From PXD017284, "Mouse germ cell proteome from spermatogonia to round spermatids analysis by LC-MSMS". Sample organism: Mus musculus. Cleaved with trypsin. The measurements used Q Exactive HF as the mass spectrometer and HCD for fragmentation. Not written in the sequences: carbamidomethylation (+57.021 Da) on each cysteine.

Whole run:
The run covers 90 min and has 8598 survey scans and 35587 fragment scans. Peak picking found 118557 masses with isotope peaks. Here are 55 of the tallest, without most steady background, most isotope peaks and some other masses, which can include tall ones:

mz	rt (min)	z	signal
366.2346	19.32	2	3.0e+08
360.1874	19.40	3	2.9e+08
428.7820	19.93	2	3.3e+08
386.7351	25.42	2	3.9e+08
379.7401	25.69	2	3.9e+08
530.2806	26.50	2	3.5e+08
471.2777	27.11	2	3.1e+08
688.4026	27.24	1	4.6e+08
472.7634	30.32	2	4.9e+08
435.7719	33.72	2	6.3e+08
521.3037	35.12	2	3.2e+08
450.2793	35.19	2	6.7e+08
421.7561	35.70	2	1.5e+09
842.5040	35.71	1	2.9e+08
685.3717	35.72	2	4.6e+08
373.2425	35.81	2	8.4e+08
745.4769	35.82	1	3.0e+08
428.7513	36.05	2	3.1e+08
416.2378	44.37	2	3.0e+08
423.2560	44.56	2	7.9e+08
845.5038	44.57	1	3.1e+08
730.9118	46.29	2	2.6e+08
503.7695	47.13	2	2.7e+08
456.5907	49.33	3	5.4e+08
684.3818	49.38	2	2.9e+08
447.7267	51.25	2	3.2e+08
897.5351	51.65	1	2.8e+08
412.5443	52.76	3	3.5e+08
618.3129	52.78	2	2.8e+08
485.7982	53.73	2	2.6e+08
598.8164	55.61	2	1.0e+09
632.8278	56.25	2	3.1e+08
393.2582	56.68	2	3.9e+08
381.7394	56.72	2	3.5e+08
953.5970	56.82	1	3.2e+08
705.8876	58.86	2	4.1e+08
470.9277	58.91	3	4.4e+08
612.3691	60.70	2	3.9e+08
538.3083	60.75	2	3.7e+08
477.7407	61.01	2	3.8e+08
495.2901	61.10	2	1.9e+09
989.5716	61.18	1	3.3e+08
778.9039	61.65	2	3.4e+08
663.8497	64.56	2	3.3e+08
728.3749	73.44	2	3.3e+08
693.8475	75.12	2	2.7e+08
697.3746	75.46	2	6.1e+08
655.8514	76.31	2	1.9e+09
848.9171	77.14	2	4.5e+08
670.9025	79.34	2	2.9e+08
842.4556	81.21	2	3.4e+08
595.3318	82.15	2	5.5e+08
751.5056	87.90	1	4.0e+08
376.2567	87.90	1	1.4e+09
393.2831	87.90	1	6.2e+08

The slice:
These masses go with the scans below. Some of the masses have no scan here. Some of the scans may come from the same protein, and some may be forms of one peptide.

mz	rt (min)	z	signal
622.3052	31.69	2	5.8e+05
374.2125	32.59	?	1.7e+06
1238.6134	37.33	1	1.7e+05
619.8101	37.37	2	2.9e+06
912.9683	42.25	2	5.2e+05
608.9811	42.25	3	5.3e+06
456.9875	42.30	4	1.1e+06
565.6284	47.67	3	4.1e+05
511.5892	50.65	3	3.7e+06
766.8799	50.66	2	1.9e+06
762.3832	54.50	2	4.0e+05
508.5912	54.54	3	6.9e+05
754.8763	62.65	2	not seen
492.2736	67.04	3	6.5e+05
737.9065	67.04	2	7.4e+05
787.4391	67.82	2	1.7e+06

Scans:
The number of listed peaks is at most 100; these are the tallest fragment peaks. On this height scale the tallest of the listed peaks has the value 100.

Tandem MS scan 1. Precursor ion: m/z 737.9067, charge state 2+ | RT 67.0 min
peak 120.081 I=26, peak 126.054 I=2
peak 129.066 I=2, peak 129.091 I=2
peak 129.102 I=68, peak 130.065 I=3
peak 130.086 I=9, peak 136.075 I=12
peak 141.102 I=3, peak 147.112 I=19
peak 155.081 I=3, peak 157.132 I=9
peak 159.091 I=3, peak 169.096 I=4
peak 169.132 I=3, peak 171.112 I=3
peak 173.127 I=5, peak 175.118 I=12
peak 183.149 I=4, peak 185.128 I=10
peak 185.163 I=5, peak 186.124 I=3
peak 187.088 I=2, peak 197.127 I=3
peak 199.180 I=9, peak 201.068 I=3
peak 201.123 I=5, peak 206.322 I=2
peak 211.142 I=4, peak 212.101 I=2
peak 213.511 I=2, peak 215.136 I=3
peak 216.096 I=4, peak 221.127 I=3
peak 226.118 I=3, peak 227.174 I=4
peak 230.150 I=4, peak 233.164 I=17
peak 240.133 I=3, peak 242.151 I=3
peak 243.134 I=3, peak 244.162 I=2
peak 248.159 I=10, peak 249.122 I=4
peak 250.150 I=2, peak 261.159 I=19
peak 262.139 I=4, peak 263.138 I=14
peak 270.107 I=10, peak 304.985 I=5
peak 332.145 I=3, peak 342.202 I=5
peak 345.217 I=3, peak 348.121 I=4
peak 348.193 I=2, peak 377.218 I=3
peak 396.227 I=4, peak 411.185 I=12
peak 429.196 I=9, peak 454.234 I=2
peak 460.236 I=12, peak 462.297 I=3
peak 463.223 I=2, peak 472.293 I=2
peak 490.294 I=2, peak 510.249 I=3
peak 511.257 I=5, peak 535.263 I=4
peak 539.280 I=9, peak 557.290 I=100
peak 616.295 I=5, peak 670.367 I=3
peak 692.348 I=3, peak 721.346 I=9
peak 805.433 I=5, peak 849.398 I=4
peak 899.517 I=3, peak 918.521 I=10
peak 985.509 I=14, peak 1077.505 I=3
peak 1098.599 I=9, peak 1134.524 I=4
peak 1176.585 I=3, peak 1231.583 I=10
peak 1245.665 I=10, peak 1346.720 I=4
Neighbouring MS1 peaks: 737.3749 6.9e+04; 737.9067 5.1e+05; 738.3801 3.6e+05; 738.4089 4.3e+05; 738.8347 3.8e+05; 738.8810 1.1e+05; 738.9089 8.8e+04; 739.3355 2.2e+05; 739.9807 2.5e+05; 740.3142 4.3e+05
Annotated peaks:
147.112,y1 +K
262.139,y2 +D
460.236,y4 +PT
557.290,y5 +P
670.367,y6 +L
985.509,y9 +SDL
1098.599,y10 +I
1245.665,y11 +F
1346.720,y12 +T
230.150,b2 +KT
377.218,b3 +F
490.294,b4 +I
692.348,b6 +SD
805.433,b7 +L
918.521,b8 +L
129.102,y1-H2O
130.086,y1-NH3
539.280,y5-H2O
472.293,b4-H2O
342.202,int. DLL
348.193,int. FIS
411.185,int. PPTD
120.081,Imm-F
Rank 1: KTFISDLLPPTDK - almost certain
From: HEAT repeat-containing protein 3 (Heatr3, Q8BQM4)
Likely interfering peptide: MNPGDLQWMTAGR (2+, m/z 738.84): y1 175.118, y5 535.263, y6 721.346, y7 849.398, y9 1077.505, y10 1134.524, y11 1231.583

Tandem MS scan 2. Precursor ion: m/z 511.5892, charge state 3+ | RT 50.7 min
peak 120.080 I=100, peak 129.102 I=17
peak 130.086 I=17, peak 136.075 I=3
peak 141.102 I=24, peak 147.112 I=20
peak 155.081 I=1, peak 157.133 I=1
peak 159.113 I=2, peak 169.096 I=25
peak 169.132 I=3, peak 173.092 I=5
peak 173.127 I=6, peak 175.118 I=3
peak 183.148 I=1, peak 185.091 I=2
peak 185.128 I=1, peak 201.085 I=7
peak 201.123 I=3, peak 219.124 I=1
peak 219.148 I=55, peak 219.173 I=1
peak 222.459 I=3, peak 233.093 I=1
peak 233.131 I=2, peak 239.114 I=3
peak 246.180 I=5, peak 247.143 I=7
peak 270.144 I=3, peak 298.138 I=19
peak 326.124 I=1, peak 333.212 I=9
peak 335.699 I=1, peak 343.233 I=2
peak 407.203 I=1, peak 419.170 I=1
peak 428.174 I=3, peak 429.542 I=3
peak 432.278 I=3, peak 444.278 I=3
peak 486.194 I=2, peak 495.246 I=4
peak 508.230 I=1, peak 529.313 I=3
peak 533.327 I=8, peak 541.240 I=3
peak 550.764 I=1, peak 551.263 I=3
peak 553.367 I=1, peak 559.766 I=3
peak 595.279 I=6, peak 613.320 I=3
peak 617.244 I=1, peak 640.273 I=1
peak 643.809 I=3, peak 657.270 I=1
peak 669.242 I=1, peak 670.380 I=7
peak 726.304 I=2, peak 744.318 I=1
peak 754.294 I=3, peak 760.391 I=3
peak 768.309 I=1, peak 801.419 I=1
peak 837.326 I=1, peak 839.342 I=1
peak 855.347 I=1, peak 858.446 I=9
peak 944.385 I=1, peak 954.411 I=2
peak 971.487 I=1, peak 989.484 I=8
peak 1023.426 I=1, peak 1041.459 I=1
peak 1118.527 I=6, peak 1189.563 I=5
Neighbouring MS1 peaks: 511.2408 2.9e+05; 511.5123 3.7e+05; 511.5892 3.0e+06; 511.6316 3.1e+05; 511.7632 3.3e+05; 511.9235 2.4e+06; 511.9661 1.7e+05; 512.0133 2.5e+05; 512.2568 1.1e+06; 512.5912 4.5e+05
Annotated peaks:
147.112,y1 +K
246.180,y2 +V
333.212,y3 +S
432.278,y4 +V
533.327,y5 +T
670.380,y6 +H
335.699,y6(2+)
801.419,y7 +M
858.446,y8 +G
989.484,y9 +M
495.246,y9(2+)
1118.527,y10 +E
559.766,y10(2+)
1189.563,y11 +A
595.279,y11(2+)
643.809,y12(2+) +P
429.542,y12(3+)
247.143,b2 +FV
129.102,y1-H2O
130.086,y1-NH3
971.487,y9-H2O
550.764,y10-H2O(2+)
219.148,a2
141.102,int. PA-CO
169.096,int. PA
173.092,int. AE-CO
173.127,int. TV-CO
201.085,int. AE
201.123,int. TV
239.114,int. HT
298.138,int. PAE
326.124,int. GMH
120.080,Imm-F
Rank 1: FVPAEMGMHTVSVK - almost certain
From: Filamin-A (Flna, Q8BTM8)

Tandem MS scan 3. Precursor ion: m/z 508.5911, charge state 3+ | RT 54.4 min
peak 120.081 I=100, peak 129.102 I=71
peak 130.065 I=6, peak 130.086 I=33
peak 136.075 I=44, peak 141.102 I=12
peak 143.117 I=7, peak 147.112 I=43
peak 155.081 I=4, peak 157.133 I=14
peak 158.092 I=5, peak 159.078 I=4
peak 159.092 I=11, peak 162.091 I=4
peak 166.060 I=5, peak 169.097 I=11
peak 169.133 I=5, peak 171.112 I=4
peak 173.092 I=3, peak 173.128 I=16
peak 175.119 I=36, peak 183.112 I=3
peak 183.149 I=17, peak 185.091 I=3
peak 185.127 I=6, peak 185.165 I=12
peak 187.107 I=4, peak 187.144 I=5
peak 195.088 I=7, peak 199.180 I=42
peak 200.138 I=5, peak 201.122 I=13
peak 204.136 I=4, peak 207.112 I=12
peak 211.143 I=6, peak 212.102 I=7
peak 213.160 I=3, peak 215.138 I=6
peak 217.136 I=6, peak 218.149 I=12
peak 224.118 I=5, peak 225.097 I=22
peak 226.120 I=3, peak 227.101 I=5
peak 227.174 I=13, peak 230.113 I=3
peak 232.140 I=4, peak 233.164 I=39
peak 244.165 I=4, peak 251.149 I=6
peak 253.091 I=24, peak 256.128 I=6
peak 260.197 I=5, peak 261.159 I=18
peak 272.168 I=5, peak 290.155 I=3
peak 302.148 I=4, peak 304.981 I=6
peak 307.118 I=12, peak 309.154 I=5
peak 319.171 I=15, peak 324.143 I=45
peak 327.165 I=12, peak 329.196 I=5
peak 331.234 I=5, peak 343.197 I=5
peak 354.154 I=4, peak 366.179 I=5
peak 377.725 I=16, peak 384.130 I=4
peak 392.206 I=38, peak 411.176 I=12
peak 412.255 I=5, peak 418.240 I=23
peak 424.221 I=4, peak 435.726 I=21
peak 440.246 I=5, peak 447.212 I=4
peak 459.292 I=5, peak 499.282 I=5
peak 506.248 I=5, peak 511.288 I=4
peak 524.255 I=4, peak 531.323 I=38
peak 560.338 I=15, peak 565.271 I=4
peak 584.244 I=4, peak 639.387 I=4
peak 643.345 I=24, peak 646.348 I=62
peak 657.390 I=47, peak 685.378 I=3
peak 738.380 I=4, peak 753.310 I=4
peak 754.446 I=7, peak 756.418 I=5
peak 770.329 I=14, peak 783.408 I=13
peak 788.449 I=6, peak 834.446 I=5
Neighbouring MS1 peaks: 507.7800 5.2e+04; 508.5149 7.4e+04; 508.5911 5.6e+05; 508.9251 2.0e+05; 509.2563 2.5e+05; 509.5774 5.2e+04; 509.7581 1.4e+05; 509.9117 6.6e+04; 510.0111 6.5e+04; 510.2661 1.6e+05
Annotated peaks:
147.112,y1 +K
218.149,y2 +A
331.234,y3 +L
560.338,y6 +GTA
657.390,y7 +P
329.196,y7(2+)
754.446,y8 +P
377.725,y8(2+)
324.143,b2 +WH
411.176,b3 +S
524.255,b4 +L
770.329,b6 +MD
129.102,y1-H2O
130.086,y1-NH3
200.138,y2-H2O
201.122,y2-NH3
639.387,y7-H2O
506.248,b4-H2O
212.102,int. GTA-H2O
230.113,int. GTA
256.128,int. PGT
327.165,int. PGTA
343.197,int. GTAL
440.246,int. PGTAL
511.288,int. PGTALA
159.092,Imm-W
Rank 1: WHSLMDPPGTALAK - almost certain
From: Mediator of RNA polymerase II transcription subunit 24 (Med24, Q99K74)

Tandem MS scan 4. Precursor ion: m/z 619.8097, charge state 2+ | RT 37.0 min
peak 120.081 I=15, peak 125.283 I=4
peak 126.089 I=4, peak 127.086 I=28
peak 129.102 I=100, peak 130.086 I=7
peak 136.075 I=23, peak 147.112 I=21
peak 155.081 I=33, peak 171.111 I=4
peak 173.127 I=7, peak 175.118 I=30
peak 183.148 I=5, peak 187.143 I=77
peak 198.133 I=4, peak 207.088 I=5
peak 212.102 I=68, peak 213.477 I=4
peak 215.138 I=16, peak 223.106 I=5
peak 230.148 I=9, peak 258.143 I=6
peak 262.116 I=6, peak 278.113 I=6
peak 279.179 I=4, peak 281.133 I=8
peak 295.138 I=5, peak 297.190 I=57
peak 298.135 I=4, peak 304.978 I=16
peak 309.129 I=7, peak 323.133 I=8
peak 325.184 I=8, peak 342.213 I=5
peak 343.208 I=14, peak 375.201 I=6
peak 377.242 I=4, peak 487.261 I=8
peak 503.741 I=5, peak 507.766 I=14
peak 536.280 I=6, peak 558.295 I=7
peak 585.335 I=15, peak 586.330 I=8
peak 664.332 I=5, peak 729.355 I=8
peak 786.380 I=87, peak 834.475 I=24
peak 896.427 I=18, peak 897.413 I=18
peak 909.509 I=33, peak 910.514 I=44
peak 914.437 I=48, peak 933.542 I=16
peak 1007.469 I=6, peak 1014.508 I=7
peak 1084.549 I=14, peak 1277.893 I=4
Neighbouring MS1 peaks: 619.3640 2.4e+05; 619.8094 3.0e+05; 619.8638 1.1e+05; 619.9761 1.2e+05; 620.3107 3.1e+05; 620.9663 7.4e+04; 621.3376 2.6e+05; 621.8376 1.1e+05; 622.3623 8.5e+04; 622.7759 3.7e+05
Annotated peaks:
175.118,y1 +R
343.208,y3 +PA
487.261,y5 +GS
558.295,y6 +A
729.355,y8 +GN
786.380,y9 +G
914.437,y10 +Q
1084.549,y12 +GL
155.081,b2 +GP
212.102,b3 +G
325.184,b4 +L
896.427,b11
897.413,y10-NH3
127.086,a2
297.190,a4
Rank 1: GPGLQGGNAGSPAR - almost certain
From: Filamin-A (Flna, Q8BTM8)

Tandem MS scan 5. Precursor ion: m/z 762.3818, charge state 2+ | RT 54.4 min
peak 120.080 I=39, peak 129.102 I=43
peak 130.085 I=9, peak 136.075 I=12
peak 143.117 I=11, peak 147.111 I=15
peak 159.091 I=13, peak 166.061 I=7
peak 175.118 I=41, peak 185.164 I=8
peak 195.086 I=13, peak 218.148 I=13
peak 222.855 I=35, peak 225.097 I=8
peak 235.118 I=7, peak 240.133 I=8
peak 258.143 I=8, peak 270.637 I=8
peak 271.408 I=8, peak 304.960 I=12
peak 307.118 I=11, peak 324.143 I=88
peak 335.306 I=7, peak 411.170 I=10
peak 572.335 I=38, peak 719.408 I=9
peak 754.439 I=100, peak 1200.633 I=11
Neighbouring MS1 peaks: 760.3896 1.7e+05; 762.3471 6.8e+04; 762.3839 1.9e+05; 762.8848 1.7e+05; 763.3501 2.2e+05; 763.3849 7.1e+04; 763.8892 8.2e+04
Same neutral mass as scan 3, at another charge and at about the same time. Shared peaks include scan 3's b2, b3, y1, y2 and y8.
Annotated peaks:
147.111,y1 +K
218.148,y2 +A
754.439,y8
324.143,b2 +WH
411.170,b3 +S
129.102,y1-H2O
130.085,y1-NH3
225.097,int. HS
159.091,Imm-W
Rank 1: WHSLMDPPGTALAK - highly likely
From: Mediator of RNA polymerase II transcription subunit 24 (Med24, Q99K74)

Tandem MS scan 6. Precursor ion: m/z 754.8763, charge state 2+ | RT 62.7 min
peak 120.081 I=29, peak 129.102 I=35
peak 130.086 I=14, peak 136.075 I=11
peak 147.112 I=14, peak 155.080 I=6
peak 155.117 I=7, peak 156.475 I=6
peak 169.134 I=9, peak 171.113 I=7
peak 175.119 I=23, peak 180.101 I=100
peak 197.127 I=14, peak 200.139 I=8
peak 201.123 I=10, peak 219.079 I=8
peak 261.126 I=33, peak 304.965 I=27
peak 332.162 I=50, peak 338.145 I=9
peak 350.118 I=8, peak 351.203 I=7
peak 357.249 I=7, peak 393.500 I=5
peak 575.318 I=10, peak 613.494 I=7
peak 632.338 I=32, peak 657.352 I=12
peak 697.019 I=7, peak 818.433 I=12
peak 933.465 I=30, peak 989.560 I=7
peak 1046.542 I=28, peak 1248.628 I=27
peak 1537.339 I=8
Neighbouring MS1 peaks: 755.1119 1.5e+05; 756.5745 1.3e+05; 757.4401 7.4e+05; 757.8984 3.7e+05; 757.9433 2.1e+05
Annotated peaks:
147.112,y1 +K
575.318,y5
632.338,y6 +G
818.433,y8 +SV
933.465,y9 +D
1046.542,y10 +I
1248.628,y12 +AM
261.126,b2 +LM(ox)
332.162,b3 +A
129.102,y1-H2O
130.086,y1-NH3
197.127,b2-CH4SO
350.118,int. M(ox)AM
Rank 1: LM(ox)AMIDSVGPMTVK - almost certain
From: Testis-expressed protein 101 (Tex101, Q9JMI7)

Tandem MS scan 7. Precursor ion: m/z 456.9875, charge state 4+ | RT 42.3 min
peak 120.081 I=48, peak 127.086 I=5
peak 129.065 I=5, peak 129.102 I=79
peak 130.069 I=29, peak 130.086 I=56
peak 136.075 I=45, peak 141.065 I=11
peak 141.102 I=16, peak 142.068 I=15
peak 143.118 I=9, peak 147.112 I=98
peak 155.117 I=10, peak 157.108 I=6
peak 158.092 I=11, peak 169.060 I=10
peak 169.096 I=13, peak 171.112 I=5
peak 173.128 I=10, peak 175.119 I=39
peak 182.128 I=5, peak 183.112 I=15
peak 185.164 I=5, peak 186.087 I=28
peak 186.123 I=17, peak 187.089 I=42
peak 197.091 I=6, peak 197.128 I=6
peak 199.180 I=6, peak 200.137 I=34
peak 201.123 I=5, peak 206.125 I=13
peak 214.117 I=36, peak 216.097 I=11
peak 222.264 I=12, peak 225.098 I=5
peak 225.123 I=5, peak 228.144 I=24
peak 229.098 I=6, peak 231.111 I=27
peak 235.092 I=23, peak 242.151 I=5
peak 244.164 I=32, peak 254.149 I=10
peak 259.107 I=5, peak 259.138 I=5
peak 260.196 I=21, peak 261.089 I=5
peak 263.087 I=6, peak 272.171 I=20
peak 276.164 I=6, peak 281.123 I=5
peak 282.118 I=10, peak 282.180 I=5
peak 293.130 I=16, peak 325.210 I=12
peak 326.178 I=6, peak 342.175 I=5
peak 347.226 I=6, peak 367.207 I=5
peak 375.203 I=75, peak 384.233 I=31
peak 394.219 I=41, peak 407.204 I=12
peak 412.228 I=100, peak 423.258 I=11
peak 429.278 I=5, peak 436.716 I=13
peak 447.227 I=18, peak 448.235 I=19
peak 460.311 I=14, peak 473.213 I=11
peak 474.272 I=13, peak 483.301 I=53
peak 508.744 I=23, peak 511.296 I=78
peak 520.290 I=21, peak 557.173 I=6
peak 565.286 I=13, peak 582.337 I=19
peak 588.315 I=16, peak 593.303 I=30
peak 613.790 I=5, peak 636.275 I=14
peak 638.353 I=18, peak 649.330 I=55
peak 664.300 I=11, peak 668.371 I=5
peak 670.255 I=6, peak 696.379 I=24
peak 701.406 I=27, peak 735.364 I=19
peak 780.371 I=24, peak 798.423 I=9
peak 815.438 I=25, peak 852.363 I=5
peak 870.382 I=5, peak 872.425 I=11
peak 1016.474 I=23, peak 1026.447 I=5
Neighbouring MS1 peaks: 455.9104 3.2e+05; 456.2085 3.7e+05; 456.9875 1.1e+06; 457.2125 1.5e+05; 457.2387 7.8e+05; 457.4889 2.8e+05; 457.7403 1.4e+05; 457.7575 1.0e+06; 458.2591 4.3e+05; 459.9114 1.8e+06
Annotated peaks:
147.112,y1 +K
260.196,y2 +L
347.226,y3 +S
460.311,y4 +L
735.364,y6 +CD
872.425,y7 +H
436.716,y7(2+)
1016.474,y9 +GS
508.744,y9(2+)
565.286,y10(2+) +I
228.144,b2 +RA
412.228,b4 +PS
511.296,b5 +V
582.337,b6 +A
696.379,b7 +N
129.102,y1-H2O
130.086,y1-NH3
613.790,y11-NH3(2+)
394.219,b4-H2O
384.233,a4
483.301,a5
282.118,int. GSH
Rank 1: RAPSVANIGSHCDLSLK - almost certain
From: Filamin-A (Flna, Q8BTM8)
Likely interfering peptide: VNINVPMK (2+, m/z 457.76): b2 214.117, y3 375.203, y4 474.272, y5 588.315, y7 815.438

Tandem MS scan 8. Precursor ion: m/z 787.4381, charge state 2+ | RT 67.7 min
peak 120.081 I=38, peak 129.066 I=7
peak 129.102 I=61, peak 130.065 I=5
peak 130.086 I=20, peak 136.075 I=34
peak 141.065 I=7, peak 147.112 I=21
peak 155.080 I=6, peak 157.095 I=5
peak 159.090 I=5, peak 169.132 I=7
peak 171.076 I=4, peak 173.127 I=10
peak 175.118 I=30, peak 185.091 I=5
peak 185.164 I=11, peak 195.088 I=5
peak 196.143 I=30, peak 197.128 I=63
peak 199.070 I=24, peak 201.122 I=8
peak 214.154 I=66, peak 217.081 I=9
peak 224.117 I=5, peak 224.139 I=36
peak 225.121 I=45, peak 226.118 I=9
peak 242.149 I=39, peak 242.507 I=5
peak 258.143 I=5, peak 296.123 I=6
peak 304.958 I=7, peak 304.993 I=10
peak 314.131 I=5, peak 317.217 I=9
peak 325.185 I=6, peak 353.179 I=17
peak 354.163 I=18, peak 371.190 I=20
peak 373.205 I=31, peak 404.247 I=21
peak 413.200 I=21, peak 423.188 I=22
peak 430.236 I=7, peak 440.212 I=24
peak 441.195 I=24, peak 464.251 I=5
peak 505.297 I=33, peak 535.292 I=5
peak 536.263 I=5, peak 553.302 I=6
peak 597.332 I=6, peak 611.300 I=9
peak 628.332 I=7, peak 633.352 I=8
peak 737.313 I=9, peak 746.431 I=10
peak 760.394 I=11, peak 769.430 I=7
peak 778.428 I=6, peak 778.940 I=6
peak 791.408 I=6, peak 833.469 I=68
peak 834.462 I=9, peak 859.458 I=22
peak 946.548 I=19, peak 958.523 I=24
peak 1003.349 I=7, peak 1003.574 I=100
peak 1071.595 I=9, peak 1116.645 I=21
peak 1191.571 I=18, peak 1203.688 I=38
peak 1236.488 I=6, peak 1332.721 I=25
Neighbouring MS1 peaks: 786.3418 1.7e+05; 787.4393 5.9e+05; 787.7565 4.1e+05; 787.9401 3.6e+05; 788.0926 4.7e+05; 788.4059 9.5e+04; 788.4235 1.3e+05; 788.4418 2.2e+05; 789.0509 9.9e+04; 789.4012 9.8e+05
Annotated peaks:
147.112,y1 +K
317.217,y3 +GI
404.247,y4 +S
505.297,y5 +T
633.352,y6 +Q
746.431,y7 +L
833.469,y8 +S
946.548,y9 +I
1003.574,y10 +G
1116.645,y11 +L
1203.688,y12 +S
1332.721,y13 +E
242.149,b2 +QL
371.190,b3 +E
628.332,b6 +SLG
129.102,y1-H2O
130.086,y1-NH3
224.139,b2-H2O
225.121,b2-NH3
353.179,b3-H2O
354.163,b3-NH3
440.212,b4-H2O
441.195,b4-NH3
553.302,b5-H2O
611.300,b6-NH3
214.154,a2
778.428,parent-H2O(2+)
173.127,int. SL-CO
199.070,int. ES-H2O
201.122,int. SL
217.081,int. ES
258.143,int. SLG
Rank 1: QLESLGISLQTSGIK - almost certain
From: Kinesin family member 13B (Kif13b, A0A286YCV9)

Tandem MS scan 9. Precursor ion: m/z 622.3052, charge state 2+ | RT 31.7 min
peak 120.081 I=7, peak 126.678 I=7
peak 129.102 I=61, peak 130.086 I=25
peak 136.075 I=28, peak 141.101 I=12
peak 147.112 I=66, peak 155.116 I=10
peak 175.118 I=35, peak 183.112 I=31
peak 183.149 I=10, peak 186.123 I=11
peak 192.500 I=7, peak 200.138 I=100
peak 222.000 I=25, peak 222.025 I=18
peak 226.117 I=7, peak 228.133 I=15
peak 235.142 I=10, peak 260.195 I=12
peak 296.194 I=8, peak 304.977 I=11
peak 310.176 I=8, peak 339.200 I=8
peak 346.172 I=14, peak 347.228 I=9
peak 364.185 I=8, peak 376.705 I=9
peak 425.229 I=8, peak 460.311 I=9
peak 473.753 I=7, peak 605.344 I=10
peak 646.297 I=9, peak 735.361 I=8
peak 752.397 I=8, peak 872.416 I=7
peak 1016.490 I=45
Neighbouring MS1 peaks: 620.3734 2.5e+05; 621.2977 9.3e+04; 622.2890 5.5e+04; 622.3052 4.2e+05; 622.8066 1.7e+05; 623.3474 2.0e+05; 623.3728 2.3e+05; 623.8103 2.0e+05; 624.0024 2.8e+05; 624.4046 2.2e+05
Against scan 7, this peptide measures about 581.33 Da lighter. Shared peaks include scan 7's y1, y2, y3, y4, y6 and y7.
Annotated peaks:
147.112,y1 +K
260.195,y2 +L
347.228,y3 +S
460.311,y4 +L
735.361,y6 +CD
872.416,y7 +H
228.133,b2 +NI
129.102,y1-H2O
130.086,y1-NH3
200.138,a2
Rank 1: NIGSHCDLSLK - almost certain
From: Filamin-A (Flna, Q8BTM8)

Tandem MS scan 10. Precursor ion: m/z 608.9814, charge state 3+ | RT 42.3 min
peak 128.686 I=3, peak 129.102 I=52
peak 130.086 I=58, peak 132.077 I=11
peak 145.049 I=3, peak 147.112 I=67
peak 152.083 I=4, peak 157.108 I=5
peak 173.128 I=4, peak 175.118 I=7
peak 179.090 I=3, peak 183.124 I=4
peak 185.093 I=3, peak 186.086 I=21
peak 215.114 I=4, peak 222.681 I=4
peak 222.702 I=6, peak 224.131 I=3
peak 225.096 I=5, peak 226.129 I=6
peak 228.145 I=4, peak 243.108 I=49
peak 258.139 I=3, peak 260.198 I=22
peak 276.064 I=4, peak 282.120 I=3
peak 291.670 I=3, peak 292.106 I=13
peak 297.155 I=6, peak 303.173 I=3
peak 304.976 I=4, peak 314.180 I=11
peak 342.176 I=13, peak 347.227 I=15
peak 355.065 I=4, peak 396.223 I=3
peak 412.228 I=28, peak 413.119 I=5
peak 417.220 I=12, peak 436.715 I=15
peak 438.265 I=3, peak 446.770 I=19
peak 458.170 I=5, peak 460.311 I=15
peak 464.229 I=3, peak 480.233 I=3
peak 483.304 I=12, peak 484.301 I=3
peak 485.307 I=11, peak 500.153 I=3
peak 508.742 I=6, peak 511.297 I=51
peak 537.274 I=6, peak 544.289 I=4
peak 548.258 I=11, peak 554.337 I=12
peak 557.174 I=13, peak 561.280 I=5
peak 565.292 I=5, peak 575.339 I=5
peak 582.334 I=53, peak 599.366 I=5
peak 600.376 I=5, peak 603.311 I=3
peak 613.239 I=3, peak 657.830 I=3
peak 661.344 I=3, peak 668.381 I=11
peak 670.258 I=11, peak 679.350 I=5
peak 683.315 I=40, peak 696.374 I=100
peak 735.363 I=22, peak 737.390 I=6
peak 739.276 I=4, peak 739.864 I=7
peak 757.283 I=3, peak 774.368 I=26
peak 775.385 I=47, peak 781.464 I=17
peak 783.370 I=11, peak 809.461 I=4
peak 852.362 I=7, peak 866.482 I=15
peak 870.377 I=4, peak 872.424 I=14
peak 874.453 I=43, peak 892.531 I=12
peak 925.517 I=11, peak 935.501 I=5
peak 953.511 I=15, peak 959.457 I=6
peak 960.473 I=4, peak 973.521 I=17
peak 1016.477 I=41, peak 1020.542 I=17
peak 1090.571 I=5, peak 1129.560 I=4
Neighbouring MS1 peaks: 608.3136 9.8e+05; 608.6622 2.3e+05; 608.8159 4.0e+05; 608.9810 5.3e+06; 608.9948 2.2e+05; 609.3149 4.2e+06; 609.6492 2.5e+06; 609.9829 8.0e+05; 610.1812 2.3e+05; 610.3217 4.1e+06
Same neutral mass as scan 7, in a different charge state and at about the same time. Recurring here: scan 7's y3, y4, y6, y7, y7(2+), y9, y9(2+) and y10(2+).
Annotated peaks:
147.112,y1 +K
260.198,y2 +L
347.227,y3 +S
460.311,y4 +L
575.339,y5 +D
735.363,y6 +C
872.424,y7 +H
436.715,y7(2+)
959.457,y8 +S
480.233,y8(2+)
1016.477,y9 +G
508.742,y9(2+)
1129.560,y10 +I
565.292,y10(2+)
657.830,y12(2+) +AN
228.145,b2 +RA
412.228,b4 +PS
511.297,b5 +V
582.334,b6 +A
291.670,b6(2+)
696.374,b7 +N
809.461,b8 +I
866.482,b9 +G
953.511,b10 +S
1090.571,b11 +H
683.315,b13(2+) +CD
739.864,b14(2+) +L
783.370,b15(2+) +S
129.102,y1-H2O
130.086,y1-NH3
679.350,b7-NH3
396.223,b8-H2O(2+)
935.501,b10-H2O
537.274,b11-NH3(2+)
774.368,b15-H2O(2+)
483.304,a5
554.337,a6
668.381,a7
781.464,a8
925.517,a10
603.311,parent-NH3(3+)
186.086,int. AN
225.096,int. SH
276.064,int. CD
282.120,int. GSH
413.119,int. HCD
500.153,int. SHCD
Rank 1: RAPSVANIGSHCDLSLK - almost certain
From: Filamin-A (Flna, Q8BTM8)

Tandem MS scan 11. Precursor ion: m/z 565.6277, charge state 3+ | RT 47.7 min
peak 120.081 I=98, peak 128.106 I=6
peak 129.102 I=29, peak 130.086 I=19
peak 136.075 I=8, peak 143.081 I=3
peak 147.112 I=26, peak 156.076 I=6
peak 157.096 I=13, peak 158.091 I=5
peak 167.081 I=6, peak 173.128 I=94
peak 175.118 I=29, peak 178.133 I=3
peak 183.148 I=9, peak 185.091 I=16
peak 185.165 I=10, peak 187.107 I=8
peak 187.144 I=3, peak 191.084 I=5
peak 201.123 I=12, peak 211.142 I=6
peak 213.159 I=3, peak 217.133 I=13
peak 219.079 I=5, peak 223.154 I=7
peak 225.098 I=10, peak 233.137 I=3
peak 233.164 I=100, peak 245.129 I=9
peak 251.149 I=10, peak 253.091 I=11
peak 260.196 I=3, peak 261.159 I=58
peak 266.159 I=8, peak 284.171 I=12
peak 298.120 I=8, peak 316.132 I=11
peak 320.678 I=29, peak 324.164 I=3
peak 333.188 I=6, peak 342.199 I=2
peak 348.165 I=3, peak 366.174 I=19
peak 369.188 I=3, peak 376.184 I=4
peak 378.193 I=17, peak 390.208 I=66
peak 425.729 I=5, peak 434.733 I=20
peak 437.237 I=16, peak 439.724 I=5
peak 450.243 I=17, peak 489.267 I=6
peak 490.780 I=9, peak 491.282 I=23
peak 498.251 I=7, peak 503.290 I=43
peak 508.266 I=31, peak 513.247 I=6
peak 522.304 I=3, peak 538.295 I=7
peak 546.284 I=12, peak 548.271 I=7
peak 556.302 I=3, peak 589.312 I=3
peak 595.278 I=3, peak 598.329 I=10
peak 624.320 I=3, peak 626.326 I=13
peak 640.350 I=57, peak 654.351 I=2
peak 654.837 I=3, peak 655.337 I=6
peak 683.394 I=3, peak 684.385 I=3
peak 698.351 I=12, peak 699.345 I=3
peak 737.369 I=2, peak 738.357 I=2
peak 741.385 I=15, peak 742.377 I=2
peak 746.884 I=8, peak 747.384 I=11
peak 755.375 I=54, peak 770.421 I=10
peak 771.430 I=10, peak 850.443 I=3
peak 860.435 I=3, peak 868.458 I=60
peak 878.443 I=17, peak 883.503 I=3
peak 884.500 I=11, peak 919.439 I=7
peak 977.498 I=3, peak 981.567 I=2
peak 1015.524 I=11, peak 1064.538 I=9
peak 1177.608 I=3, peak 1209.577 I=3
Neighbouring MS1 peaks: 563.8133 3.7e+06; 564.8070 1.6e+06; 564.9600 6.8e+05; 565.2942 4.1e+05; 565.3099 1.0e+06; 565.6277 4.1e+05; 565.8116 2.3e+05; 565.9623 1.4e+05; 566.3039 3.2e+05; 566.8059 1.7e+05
Annotated peaks:
147.112,y1 +K
284.171,y2 +H
654.351,y5 +EQL
741.385,y6 +S
878.443,y7 +H
439.724,y7(2+)
977.498,y8 +V
489.267,y8(2+)
1064.538,y9 +S
1177.608,y10 +L
589.312,y10(2+)
654.837,y11(2+) +M
698.351,y12(2+) +S
746.884,y13(2+) +P
498.251,y13(3+)
201.123,b2 +SI
129.102,y1-H2O
130.086,y1-NH3
266.159,y2-H2O
860.435,y7-H2O
738.357,y13-NH3(2+)
173.128,a2
655.337,y11(2+) M+1
747.384,y13(2+) M+1
Rank 1: SIPSMLSVHSEQLHK selected as M+2 - almost certain
From: Mediator of RNA polymerase II transcription subunit 24 (Med24, Q99K74)

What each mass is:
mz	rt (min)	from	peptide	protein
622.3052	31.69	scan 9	NIGSHCDLSLK	Flna
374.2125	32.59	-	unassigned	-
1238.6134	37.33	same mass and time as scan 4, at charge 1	GPGLQGGNAGSPAR	Flna
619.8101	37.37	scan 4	GPGLQGGNAGSPAR	Flna
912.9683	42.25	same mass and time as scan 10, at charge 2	RAPSVANIGSHCDLSLK	Flna
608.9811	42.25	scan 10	RAPSVANIGSHCDLSLK	Flna
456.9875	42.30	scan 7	RAPSVANIGSHCDLSLK	Flna
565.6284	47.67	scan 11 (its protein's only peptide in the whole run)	SIPSMLSVHSEQLHK selected as M+2	Med24 (rests on one peptide)
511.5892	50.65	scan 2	FVPAEMGMHTVSVK	Flna
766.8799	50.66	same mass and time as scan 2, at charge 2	FVPAEMGMHTVSVK	Flna
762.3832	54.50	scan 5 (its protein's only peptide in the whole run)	WHSLMDPPGTALAK	Med24 (rests on one peptide)
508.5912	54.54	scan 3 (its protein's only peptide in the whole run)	WHSLMDPPGTALAK	Med24 (rests on one peptide)
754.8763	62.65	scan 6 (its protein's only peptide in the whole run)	LM(ox)AMIDSVGPMTVK	Tex101 (rests on one peptide)
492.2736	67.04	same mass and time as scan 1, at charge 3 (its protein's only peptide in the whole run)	KTFISDLLPPTDK	Heatr3 (rests on one peptide)
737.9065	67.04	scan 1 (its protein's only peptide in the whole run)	KTFISDLLPPTDK	Heatr3 (rests on one peptide)
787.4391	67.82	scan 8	QLESLGISLQTSGIK	Kif13b

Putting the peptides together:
- Scans 2, 4, 7, 9 and 10: 4 peptides of Filamin-A (Flna, Q8BTM8). These scans cover residues 1074-1087, 2149-2165 and 2202-2215 of its 2647 residues.
- Scans 3, 5 and 11: 2 peptides of Mediator of RNA polymerase II transcription subunit 24 (Med24, Q99K74). These scans cover residues 224-238 and 796-809 of its 987 residues.